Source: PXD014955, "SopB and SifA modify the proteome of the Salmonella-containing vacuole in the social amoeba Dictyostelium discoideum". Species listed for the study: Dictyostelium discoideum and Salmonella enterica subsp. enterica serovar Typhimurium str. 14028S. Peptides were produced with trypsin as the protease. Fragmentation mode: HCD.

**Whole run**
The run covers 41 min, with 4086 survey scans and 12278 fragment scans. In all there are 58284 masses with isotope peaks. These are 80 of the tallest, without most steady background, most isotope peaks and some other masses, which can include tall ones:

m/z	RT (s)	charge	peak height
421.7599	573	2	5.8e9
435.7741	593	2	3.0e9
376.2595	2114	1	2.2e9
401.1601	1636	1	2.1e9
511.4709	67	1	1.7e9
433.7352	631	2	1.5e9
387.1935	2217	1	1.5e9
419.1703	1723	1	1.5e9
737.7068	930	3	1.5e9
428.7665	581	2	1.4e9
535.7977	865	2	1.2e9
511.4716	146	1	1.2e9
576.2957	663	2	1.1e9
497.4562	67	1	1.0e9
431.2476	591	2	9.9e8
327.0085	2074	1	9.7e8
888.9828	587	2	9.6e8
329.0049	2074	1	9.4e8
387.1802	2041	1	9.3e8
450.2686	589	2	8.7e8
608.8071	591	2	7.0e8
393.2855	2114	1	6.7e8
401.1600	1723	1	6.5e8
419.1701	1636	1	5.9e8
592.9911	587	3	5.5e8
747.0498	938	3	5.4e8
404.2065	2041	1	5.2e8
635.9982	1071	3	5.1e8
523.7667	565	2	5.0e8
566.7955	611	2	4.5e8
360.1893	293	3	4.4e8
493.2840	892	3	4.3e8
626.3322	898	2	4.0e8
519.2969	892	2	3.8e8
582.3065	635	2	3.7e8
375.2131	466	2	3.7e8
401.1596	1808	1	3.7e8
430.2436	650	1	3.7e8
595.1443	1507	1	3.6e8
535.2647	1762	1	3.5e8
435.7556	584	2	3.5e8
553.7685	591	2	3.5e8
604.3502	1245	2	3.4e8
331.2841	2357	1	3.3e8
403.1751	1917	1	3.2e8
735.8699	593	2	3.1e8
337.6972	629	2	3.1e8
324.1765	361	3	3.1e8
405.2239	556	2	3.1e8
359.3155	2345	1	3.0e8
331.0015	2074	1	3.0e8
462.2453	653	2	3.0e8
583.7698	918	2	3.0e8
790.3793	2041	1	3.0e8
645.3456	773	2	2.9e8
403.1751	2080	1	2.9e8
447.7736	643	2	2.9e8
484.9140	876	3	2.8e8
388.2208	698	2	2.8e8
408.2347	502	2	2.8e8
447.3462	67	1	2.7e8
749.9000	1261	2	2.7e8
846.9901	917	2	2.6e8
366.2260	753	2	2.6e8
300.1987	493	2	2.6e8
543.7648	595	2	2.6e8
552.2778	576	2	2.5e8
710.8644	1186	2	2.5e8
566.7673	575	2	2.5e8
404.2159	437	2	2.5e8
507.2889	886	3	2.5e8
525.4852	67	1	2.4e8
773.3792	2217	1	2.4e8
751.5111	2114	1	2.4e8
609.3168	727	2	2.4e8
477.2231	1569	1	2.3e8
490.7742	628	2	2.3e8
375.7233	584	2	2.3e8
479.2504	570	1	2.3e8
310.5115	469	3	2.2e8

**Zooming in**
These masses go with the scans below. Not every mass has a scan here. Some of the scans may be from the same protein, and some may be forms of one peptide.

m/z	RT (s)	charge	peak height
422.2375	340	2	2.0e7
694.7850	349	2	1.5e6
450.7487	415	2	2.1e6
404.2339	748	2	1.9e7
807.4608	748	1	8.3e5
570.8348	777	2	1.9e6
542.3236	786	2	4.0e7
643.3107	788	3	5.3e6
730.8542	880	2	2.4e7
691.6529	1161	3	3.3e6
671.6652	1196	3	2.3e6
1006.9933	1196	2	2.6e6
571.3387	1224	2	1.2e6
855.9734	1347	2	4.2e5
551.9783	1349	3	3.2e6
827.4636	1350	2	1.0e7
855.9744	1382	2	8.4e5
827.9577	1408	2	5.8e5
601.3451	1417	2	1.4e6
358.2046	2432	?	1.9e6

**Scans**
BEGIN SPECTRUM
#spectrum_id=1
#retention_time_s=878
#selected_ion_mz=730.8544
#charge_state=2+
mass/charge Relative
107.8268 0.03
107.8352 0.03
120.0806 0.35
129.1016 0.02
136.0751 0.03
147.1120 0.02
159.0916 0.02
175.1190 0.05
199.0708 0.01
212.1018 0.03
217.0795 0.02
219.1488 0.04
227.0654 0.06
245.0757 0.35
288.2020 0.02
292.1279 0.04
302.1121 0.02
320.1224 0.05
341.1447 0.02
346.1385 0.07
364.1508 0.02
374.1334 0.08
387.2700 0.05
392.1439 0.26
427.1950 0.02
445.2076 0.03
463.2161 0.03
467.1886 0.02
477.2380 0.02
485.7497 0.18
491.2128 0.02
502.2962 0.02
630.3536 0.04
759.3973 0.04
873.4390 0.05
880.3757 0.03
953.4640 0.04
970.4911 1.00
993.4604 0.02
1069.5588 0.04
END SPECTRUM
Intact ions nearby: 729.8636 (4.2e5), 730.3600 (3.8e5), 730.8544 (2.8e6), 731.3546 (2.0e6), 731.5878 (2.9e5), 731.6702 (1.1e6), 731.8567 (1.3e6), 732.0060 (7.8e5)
Best hit: EDFVPNEQDVLR
Confidence in the match: 99%
Matched peaks: 175.1190 is y1; 288.2020 is y2; 387.2700 is y3; 502.2962 is y4; 630.3536 is y5; 759.3973 is y6; 873.4390 is y7; 970.4911 is y8; 485.7497 is y8++; 1069.5588 is y9; 245.0757 is b2; 392.1439 is b3; 491.2128 is b4; 953.4640 is y8-NH3; 477.2380 is y8-NH3++; 227.0654 is b2-H2O; 374.1334 is b3-H2O; 217.0795 is a2; 364.1508 is a3; 463.2161 is a4; 212.1018 is internal PN; 341.1447 is internal PNE; 120.0806 is immonium F

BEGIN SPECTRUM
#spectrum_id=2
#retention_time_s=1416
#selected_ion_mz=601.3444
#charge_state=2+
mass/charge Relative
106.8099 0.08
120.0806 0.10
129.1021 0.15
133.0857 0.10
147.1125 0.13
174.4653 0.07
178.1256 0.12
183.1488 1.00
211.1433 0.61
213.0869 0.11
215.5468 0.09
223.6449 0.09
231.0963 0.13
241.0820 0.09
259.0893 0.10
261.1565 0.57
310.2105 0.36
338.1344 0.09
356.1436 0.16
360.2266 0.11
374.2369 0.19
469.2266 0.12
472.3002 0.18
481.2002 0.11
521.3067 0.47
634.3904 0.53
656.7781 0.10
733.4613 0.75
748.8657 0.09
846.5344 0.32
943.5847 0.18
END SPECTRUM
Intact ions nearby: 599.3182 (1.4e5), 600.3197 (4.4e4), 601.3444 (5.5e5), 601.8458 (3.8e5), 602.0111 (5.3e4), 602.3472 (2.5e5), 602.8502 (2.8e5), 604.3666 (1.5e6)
Best hit: (fo)-ETPIVLFLNK
Confidence in the match: 85%
Matched peaks: 147.1125 is y1; 261.1565 is y2; 374.2369 is y3; 521.3067 is y4; 634.3904 is y5; 733.4613 is y6; 846.5344 is y7; 943.5847 is y8; 472.3002 is y8++; 259.0893 is b2; 356.1436 is b3; 469.2266 is b4; 129.1021 is y1-H2O; 241.0820 is b2-H2O; 338.1344 is b3-H2O; 231.0963 is a2; 183.1488 is internal PI-CO; 211.1433 is internal PI; 310.2105 is internal PIV; 360.2266 is internal VLF; 120.0806 is immonium F

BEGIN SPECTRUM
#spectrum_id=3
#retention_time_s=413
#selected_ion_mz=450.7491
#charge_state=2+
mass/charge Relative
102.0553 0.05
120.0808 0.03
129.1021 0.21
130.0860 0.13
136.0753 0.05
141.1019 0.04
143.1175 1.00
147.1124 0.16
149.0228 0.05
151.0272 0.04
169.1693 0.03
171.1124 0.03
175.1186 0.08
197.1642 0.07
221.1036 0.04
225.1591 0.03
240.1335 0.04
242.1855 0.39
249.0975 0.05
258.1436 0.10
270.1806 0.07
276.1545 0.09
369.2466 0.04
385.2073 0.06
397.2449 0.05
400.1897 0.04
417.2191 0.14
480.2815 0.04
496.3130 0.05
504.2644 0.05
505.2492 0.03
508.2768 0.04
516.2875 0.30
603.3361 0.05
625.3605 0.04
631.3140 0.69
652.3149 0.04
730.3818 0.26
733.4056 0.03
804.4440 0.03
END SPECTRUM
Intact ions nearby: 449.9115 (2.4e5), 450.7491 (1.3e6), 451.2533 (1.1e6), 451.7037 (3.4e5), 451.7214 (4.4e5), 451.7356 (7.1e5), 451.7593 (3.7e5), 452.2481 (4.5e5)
Best hit: (cam)-IVDVGGQR
Confidence in the match: 75%
Other contenders: (cam)-LVDVGGQR 15%
Matched peaks, taking the likeliest candidate: 175.1186 is y1; 417.2191 is y4; 516.2875 is y5; 631.3140 is y6; 730.3818 is y7; 171.1124 is b1; 270.1806 is b2; 385.2073 is b3; 400.1897 is y4-NH3; 143.1175 is a1; 242.1855 is a2

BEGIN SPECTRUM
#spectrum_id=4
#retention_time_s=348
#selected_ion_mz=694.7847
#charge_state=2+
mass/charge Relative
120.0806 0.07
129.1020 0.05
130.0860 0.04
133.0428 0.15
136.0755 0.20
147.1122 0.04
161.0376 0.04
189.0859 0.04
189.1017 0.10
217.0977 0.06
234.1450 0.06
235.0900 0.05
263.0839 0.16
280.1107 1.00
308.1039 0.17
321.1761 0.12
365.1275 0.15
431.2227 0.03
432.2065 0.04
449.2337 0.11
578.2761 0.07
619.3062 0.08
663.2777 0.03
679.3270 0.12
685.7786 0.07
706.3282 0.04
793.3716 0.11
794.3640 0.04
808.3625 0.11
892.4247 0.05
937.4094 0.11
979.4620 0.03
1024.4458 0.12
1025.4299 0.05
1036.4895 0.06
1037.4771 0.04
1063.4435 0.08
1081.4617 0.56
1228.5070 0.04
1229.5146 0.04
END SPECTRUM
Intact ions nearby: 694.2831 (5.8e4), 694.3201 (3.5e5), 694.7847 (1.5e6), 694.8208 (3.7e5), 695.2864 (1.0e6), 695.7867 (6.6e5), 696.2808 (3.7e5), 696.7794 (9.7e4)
Best hit: C(cam)FGSEETEQSSK
Confidence in the match: 99%
Matched peaks: 147.1122 is y1; 234.1450 is y2; 321.1761 is y3; 449.2337 is y4; 578.2761 is y5; 679.3270 is y6; 808.3625 is y7; 937.4094 is y8; 1024.4458 is y9; 1081.4617 is y10; 308.1039 is b2; 365.1275 is b3; 129.1020 is y1-H2O; 130.0860 is y1-NH3; 431.2227 is y4-H2O; 432.2065 is y4-NH3; 1063.4435 is y10-H2O; 133.0428 is a1; 280.1107 is a2; 685.7786 is precursor-H2O++; 120.0806 is immonium F

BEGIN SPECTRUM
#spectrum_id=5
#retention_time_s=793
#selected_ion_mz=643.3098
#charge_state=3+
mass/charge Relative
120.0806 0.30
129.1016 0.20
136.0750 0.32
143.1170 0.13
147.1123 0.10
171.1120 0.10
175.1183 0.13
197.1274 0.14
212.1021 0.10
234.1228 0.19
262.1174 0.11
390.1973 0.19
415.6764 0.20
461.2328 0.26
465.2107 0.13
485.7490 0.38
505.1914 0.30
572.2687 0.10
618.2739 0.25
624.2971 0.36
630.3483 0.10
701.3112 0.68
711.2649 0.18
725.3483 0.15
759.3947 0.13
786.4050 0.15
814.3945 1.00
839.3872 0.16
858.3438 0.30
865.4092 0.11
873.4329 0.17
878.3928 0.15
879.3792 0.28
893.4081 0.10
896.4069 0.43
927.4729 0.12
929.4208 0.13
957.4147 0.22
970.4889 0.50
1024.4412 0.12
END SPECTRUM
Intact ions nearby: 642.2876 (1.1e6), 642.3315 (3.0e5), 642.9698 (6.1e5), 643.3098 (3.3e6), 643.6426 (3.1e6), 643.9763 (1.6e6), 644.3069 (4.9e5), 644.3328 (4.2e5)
Best hit: YM(ox)REDFVPNEQDVLR selected as M+1
Confidence in the match: 90%
Matched peaks: 175.1183 is y1; 630.3483 is y5; 759.3947 is y6; 873.4329 is y7; 970.4889 is y8; 485.7490 is y8++; 711.2649 is b5; 858.3438 is b6; 957.4147 is b7; 893.4081 is b7-CH4SO; 120.0806 is immonium F; 136.0750 is immonium Y

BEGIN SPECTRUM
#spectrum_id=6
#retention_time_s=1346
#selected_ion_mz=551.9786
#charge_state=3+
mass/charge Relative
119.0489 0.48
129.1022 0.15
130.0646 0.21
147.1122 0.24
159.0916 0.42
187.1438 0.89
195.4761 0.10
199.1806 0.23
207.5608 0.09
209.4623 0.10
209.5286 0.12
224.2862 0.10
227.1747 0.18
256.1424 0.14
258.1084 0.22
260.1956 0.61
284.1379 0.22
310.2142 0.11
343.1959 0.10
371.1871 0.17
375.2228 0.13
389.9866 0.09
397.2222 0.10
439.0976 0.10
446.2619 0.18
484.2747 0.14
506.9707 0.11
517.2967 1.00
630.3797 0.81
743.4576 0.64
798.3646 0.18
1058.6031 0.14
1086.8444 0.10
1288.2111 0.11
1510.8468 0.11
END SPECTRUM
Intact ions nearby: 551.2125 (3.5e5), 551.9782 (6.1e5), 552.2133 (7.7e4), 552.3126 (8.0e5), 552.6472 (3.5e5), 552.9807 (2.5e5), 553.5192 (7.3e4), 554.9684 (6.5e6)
Best hit: TIGNEPWLLLAADIK
Confidence in the match: 99%
Matched peaks: 147.1122 is y1; 260.1956 is y2; 375.2228 is y3; 446.2619 is y4; 517.2967 is y5; 630.3797 is y6; 743.4576 is y7; 129.1022 is y1-H2O; 187.1438 is a2; 199.1806 is internal LL-CO; 227.1747 is internal LL; 256.1424 is internal PW-CO; 258.1084 is internal AAD; 284.1379 is internal PW; 397.2222 is internal PWL; 159.0916 is immonium W

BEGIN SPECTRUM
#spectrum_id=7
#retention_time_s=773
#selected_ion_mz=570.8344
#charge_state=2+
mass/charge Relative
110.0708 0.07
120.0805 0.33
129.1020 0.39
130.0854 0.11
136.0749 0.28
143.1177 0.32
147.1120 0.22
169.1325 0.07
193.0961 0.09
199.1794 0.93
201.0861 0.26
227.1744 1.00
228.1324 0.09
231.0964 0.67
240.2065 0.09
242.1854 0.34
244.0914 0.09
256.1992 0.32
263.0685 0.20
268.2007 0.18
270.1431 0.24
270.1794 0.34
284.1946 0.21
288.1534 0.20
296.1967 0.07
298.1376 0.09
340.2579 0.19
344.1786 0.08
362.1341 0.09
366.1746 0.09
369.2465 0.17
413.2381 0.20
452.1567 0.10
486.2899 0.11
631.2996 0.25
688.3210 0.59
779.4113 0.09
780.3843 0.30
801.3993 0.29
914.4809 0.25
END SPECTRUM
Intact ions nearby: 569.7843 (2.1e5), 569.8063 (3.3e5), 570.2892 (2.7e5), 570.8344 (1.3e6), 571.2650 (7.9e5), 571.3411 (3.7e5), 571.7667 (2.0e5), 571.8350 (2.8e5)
Best hit: LLLLGPGE(cam)SGK
Confidence in the match: 70%
Matched peaks: 147.1120 is y1; 631.2996 is y6; 688.3210 is y7; 801.3993 is y8; 914.4809 is y9; 227.1744 is b2; 340.2579 is b3; 129.1020 is y1-H2O; 130.0854 is y1-NH3; 199.1794 is a2; 284.1946 is internal LLG

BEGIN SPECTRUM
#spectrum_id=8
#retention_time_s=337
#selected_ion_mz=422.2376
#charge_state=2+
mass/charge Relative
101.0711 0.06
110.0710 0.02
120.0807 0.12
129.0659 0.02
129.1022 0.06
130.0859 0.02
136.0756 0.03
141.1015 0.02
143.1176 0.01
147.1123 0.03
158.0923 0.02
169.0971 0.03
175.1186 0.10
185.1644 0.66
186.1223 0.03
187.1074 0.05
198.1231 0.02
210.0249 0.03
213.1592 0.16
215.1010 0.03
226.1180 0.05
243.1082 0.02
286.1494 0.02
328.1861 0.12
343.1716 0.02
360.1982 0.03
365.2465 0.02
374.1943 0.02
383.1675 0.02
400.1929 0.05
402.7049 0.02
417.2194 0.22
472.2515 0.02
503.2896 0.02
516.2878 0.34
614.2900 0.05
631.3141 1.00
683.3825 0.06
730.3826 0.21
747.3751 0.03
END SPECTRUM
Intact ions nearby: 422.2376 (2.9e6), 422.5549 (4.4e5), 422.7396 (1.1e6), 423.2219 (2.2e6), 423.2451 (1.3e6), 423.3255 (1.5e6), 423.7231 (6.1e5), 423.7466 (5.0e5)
Best hit: LVDVGGQR
Confidence in the match: 50%
Other contenders: IVDVGGQR 50%
Matched peaks, taking the likeliest candidate: 175.1186 is y1; 360.1982 is y3; 417.2194 is y4; 516.2878 is y5; 631.3141 is y6; 730.3826 is y7; 213.1592 is b2; 328.1861 is b3; 158.0923 is y1-NH3; 286.1494 is y2-NH3; 343.1716 is y3-NH3; 400.1929 is y4-NH3; 614.2900 is y6-NH3; 185.1644 is a2; 187.1074 is internal VD-CO; 215.1010 is internal VD; 243.1082 is internal GGQ; 101.0711 is immonium Q

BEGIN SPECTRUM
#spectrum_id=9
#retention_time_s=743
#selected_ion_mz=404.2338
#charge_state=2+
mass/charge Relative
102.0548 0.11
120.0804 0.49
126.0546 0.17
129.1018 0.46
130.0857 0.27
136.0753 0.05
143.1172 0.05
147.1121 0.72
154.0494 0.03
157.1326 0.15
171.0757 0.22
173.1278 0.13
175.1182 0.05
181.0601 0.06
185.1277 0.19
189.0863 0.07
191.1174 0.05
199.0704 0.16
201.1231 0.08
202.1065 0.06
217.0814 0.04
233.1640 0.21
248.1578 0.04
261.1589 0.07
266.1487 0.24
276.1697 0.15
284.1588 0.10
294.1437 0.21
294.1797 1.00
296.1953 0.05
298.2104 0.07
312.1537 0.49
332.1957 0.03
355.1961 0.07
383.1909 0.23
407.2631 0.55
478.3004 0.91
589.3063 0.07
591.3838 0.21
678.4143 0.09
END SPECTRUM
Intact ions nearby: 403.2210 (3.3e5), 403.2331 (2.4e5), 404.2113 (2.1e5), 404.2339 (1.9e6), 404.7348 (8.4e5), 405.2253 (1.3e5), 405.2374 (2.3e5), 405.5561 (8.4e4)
Best hit: ESLALFK
Confidence in the match: 98%
Matched peaks: 147.1121 is y1; 294.1797 is y2; 407.2631 is y3; 478.3004 is y4; 591.3838 is y5; 296.1953 is y5++; 678.4143 is y6; 217.0814 is b2; 129.1018 is y1-H2O; 130.0857 is y1-NH3; 276.1697 is y2-H2O; 199.0704 is b2-H2O; 312.1537 is b3-H2O; 383.1909 is b4-H2O; 102.0548 is a1; 189.0863 is a2; 157.1326 is internal LA-CO; 173.1278 is internal SL-CO; 185.1277 is internal LA; 201.1231 is internal SL; 233.1640 is internal LF-CO; 261.1589 is internal LF; 298.2104 is internal LAL; 332.1957 is internal ALF; 120.0804 is immonium F

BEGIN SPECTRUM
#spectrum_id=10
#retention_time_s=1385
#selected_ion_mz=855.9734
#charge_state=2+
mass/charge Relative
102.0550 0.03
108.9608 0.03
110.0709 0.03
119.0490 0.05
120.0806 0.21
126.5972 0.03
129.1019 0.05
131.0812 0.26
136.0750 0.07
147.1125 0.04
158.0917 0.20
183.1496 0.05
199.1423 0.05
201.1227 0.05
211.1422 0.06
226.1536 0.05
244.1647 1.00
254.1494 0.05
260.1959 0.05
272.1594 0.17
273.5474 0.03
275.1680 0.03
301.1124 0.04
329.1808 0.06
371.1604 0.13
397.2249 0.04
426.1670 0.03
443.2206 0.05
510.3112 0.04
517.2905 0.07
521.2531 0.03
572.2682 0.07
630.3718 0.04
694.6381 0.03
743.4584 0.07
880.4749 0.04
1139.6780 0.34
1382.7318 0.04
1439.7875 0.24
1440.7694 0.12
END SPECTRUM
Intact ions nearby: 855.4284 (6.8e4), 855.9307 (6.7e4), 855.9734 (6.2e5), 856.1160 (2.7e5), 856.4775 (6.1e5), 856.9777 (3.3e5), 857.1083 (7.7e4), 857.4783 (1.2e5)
Relative to scan 6, the neutral mass is about 57.02 Da heavier. The peaks in common include that scan's y1, y2, y5, y6 and y7.
Best hit: (cam)-TIGNEPWLLLAADIK
Confidence in the match: 70%
Matched peaks: 147.1125 is y1; 260.1959 is y2; 517.2905 is y5; 630.3718 is y6; 743.4584 is y7; 1139.6780 is y10; 1439.7875 is y13; 272.1594 is b2; 329.1808 is b3; 443.2206 is b4; 572.2682 is b5; 129.1019 is y1-H2O; 254.1494 is b2-H2O; 131.0812 is a1; 244.1647 is a2; 301.1124 is internal GNE; 397.2249 is internal PWL; 102.0550 is immonium E

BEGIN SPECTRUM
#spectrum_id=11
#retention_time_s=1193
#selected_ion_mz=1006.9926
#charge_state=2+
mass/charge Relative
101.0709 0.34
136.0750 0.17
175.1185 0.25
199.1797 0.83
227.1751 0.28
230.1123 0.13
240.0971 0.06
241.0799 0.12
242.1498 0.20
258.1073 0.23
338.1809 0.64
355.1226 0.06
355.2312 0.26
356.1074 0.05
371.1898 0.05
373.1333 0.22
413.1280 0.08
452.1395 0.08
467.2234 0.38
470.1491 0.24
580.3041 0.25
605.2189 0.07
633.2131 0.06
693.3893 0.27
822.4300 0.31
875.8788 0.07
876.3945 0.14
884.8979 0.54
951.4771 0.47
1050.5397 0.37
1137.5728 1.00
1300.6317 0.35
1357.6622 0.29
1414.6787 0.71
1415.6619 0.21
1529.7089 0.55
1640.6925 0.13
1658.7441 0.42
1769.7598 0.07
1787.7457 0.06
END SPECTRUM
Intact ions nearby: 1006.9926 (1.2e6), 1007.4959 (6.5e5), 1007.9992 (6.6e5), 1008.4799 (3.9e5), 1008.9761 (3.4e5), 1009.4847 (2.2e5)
Best hit: IIQEDGGYSVEELLEYR
Confidence in the match: 99%
Matched peaks: 175.1185 is y1; 338.1809 is y2; 467.2234 is y3; 580.3041 is y4; 693.3893 is y5; 822.4300 is y6; 951.4771 is y7; 1050.5397 is y8; 1137.5728 is y9; 1300.6317 is y10; 1357.6622 is y11; 1414.6787 is y12; 1529.7089 is y13; 1658.7441 is y14; 227.1751 is b2; 355.2312 is b3; 876.3945 is b8; 1769.7598 is y15-NH3; 884.8979 is y15-H2O++; 1415.6619 is b13-H2O; 199.1797 is a2; 230.1123 is internal QE-CO; 240.0971 is internal QE-H2O; 242.1498 is internal IQ; 258.1073 is internal QE; 355.1226 is internal QED-H2O; 371.1898 is internal IQE; 373.1333 is internal QED; 101.0709 is immonium Q; 136.0750 is immonium Y

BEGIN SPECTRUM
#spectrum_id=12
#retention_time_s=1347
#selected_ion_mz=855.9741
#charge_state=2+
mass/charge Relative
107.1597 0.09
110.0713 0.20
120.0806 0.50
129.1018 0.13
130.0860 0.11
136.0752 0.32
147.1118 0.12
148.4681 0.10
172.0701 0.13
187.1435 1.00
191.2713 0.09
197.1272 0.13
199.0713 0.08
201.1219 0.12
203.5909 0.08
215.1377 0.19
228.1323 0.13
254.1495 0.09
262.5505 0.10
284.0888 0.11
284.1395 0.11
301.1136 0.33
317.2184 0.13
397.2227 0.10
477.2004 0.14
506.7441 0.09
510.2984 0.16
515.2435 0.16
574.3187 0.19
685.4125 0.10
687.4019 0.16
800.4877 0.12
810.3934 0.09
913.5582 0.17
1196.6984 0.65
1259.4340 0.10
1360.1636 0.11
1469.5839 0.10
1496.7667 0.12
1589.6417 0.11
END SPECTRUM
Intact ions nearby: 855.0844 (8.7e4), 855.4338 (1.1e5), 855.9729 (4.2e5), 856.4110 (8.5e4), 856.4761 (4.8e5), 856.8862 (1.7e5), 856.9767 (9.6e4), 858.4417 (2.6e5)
Best hit: TIGNEPWLLLAAD(cam)IK
Confidence in the match: 30%
Matched peaks: 147.1118 is y1; 574.3187 is y5; 687.4019 is y6; 800.4877 is y7; 913.5582 is y8; 1196.6984 is y10; 215.1377 is b2; 515.2435 is b5; 129.1018 is y1-H2O; 130.0860 is y1-NH3; 197.1272 is b2-H2O; 254.1495 is b3-H2O; 187.1435 is a2; 172.0701 is internal GN; 284.1395 is internal PW; 301.1136 is internal GNE; 397.2227 is internal PWL

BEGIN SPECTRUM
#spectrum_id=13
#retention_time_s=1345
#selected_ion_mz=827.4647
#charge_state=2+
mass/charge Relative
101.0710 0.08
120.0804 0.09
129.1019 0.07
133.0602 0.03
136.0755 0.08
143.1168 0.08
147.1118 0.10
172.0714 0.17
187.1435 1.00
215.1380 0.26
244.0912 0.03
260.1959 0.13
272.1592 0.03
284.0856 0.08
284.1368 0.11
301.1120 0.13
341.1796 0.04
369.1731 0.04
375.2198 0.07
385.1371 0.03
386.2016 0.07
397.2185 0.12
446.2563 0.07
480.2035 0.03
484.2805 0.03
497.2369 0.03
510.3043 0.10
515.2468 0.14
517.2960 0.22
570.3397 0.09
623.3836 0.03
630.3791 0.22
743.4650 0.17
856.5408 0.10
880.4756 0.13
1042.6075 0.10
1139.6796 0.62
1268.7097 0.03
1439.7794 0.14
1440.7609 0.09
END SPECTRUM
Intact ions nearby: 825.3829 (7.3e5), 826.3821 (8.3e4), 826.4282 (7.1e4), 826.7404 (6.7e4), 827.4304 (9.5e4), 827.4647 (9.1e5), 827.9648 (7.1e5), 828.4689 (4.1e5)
Same neutral mass as scan 6, in a different charge state and at about the same time. The peaks in common include that scan's y1, y2, y3, y4, y5, y6 and y7.
Best hit: TIGNEPWLLLAADIK
Confidence in the match: 99%
Matched peaks: 147.1118 is y1; 260.1959 is y2; 375.2198 is y3; 446.2563 is y4; 517.2960 is y5; 630.3791 is y6; 743.4650 is y7; 856.5408 is y8; 1139.6796 is y10; 570.3397 is y10++; 1268.7097 is y11; 1439.7794 is y13; 215.1380 is b2; 272.1592 is b3; 386.2016 is b4; 515.2468 is b5; 129.1019 is y1-H2O; 369.1731 is b4-NH3; 497.2369 is b5-H2O; 187.1435 is a2; 172.0714 is internal GN; 244.0912 is internal NE; 284.1368 is internal PW; 301.1120 is internal GNE; 397.2185 is internal PWL; 510.3043 is internal PWLL

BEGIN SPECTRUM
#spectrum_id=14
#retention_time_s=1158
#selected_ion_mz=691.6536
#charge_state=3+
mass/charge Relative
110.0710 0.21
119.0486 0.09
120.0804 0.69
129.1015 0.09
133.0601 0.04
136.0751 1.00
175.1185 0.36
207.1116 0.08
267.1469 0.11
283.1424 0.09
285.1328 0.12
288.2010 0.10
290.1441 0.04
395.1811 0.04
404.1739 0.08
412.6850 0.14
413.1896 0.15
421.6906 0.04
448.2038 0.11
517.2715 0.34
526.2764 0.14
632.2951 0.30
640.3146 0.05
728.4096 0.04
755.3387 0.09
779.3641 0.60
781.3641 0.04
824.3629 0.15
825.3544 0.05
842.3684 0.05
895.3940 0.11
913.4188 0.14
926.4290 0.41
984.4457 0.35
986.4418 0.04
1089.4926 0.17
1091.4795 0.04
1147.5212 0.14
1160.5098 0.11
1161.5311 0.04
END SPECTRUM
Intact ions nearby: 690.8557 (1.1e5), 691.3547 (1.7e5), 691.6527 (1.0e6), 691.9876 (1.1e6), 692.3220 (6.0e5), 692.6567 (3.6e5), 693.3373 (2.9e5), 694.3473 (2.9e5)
Best hit: HFQLNDSAAYFFDNIDR
Confidence in the match: 99%
Matched peaks: 175.1185 is y1; 290.1441 is y2; 517.2715 is y4; 632.2951 is y5; 779.3641 is y6; 926.4290 is y7; 1089.4926 is y8; 285.1328 is b2; 413.1896 is b3; 526.2764 is b4; 640.3146 is b5; 755.3387 is b6; 842.3684 is b7; 421.6906 is b7++; 913.4188 is b8; 984.4457 is b9; 1147.5212 is b10; 395.1811 is b3-H2O; 824.3629 is b7-H2O; 825.3544 is b7-NH3; 412.6850 is b7-H2O++; 895.3940 is b8-H2O; 448.2038 is b8-H2O++; 110.0710 is immonium H; 120.0804 is immonium F; 136.0751 is immonium Y

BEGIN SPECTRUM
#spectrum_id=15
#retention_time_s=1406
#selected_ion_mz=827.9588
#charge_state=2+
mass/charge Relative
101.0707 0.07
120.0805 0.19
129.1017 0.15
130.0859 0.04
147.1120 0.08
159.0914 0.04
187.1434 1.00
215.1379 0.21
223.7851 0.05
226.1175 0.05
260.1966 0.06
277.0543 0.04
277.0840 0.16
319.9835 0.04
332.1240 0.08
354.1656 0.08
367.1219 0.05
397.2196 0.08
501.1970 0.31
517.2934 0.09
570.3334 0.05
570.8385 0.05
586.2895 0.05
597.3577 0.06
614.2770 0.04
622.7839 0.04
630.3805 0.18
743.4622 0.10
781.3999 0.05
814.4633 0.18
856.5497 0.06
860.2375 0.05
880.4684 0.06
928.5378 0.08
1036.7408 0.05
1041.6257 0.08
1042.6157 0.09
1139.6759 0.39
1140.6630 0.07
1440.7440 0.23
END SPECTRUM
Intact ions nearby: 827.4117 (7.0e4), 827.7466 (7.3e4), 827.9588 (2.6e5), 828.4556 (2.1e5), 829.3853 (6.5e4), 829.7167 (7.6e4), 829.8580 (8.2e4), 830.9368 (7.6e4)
Against scan 13, the neutral mass is about 0.99 Da heavier. Recurring here: scan 13's y1, y2, y5, y6, y7, y8, y10 and y10++. Moved by the same mass: scan 13's y13 to 1440.7440.
Best hit: TIGN(deam)EPWLLLAADIK
Confidence in the match: 90%
Matched peaks: 147.1120 is y1; 260.1966 is y2; 517.2934 is y5; 630.3805 is y6; 743.4622 is y7; 856.5497 is y8; 1042.6157 is y9; 1139.6759 is y10; 570.3334 is y10++; 1440.7440 is y13; 215.1379 is b2; 129.1017 is y1-H2O; 130.0859 is y1-NH3; 187.1434 is a2; 397.2196 is internal PWL; 159.0914 is immonium W; 570.8385 is y10++ isotope

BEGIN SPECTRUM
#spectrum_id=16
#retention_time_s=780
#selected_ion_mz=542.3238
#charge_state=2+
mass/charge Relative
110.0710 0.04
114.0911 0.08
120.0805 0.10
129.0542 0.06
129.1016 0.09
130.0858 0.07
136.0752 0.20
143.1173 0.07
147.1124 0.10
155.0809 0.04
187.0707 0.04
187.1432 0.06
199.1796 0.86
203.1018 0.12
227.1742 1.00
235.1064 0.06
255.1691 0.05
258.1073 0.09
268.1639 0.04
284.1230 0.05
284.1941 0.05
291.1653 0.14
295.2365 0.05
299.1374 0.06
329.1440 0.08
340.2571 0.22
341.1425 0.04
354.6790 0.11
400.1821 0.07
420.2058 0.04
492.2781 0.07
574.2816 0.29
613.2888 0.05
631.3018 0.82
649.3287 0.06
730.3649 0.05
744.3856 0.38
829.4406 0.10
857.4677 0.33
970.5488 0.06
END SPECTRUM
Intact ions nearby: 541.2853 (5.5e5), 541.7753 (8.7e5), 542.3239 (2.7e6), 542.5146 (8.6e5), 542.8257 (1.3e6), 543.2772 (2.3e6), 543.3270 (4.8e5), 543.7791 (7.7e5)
Best hit: LLLLGPGESGK
Confidence in the match: 99%
Matched peaks: 147.1124 is y1; 291.1653 is y3; 420.2058 is y4; 574.2816 is y6; 631.3018 is y7; 744.3856 is y8; 857.4677 is y9; 970.5488 is y10; 227.1742 is b2; 340.2571 is b3; 129.1016 is y1-H2O; 130.0858 is y1-NH3; 613.2888 is y7-H2O; 199.1796 is a2; 155.0809 is internal GP; 187.0707 is internal GE; 268.1639 is internal LGP; 284.1230 is internal PGE; 284.1941 is internal LLG; 341.1425 is internal GPGE

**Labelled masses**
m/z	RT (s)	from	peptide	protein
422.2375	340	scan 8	LVDVGGQR (I or L uncertain)	gpaD (or a close relative)
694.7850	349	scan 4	C(cam)FGSEETEQSSK	gpaD
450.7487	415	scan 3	(cam)-IVDVGGQR (I or L uncertain)	gpaD (or a close relative)
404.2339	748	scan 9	ESLALFK	gpaD
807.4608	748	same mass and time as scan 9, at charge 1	ESLALFK	gpaD
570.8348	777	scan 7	LLLLGPGE(cam)SGK (uncertain)	gpaD (or a close relative), if the peptide is right
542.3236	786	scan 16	LLLLGPGESGK	gpaD (or a close relative)
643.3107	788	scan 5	YM(ox)REDFVPNEQDVLR selected as M+1	gpaD
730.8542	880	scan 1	EDFVPNEQDVLR	gpaD
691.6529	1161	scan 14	HFQLNDSAAYFFDNIDR	gpaD
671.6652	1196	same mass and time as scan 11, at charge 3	IIQEDGGYSVEELLEYR	gpaD
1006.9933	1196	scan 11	IIQEDGGYSVEELLEYR	gpaD
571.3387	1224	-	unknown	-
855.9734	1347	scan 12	TIGNEPWLLLAAD(cam)IK (only a guess)	gpaD, if the peptide is right
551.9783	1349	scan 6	TIGNEPWLLLAADIK	gpaD
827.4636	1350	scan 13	TIGNEPWLLLAADIK	gpaD
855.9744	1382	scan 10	(cam)-TIGNEPWLLLAADIK (uncertain)	gpaD, if the peptide is right
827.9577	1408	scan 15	TIGN(deam)EPWLLLAADIK	gpaD
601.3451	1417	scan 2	(fo)-ETPIVLFLNK	gpaD
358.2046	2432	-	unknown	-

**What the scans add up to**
- Scans 1, 2, 3, 4, 5, 6, 8, 9, 11, 13, 14, 15 and 16: 11 peptides of Guanine nucleotide-binding protein alpha-4 subunit (gpaD, P34042). These scans cover residues 5-16, 34-44, 53-69, 109-123, 141-172, 194-201, 241-247 and 257-266 of its 345 residues. 3 of the peptides could also come from a close relative. Scans 7, 10 and 12 may belong here too.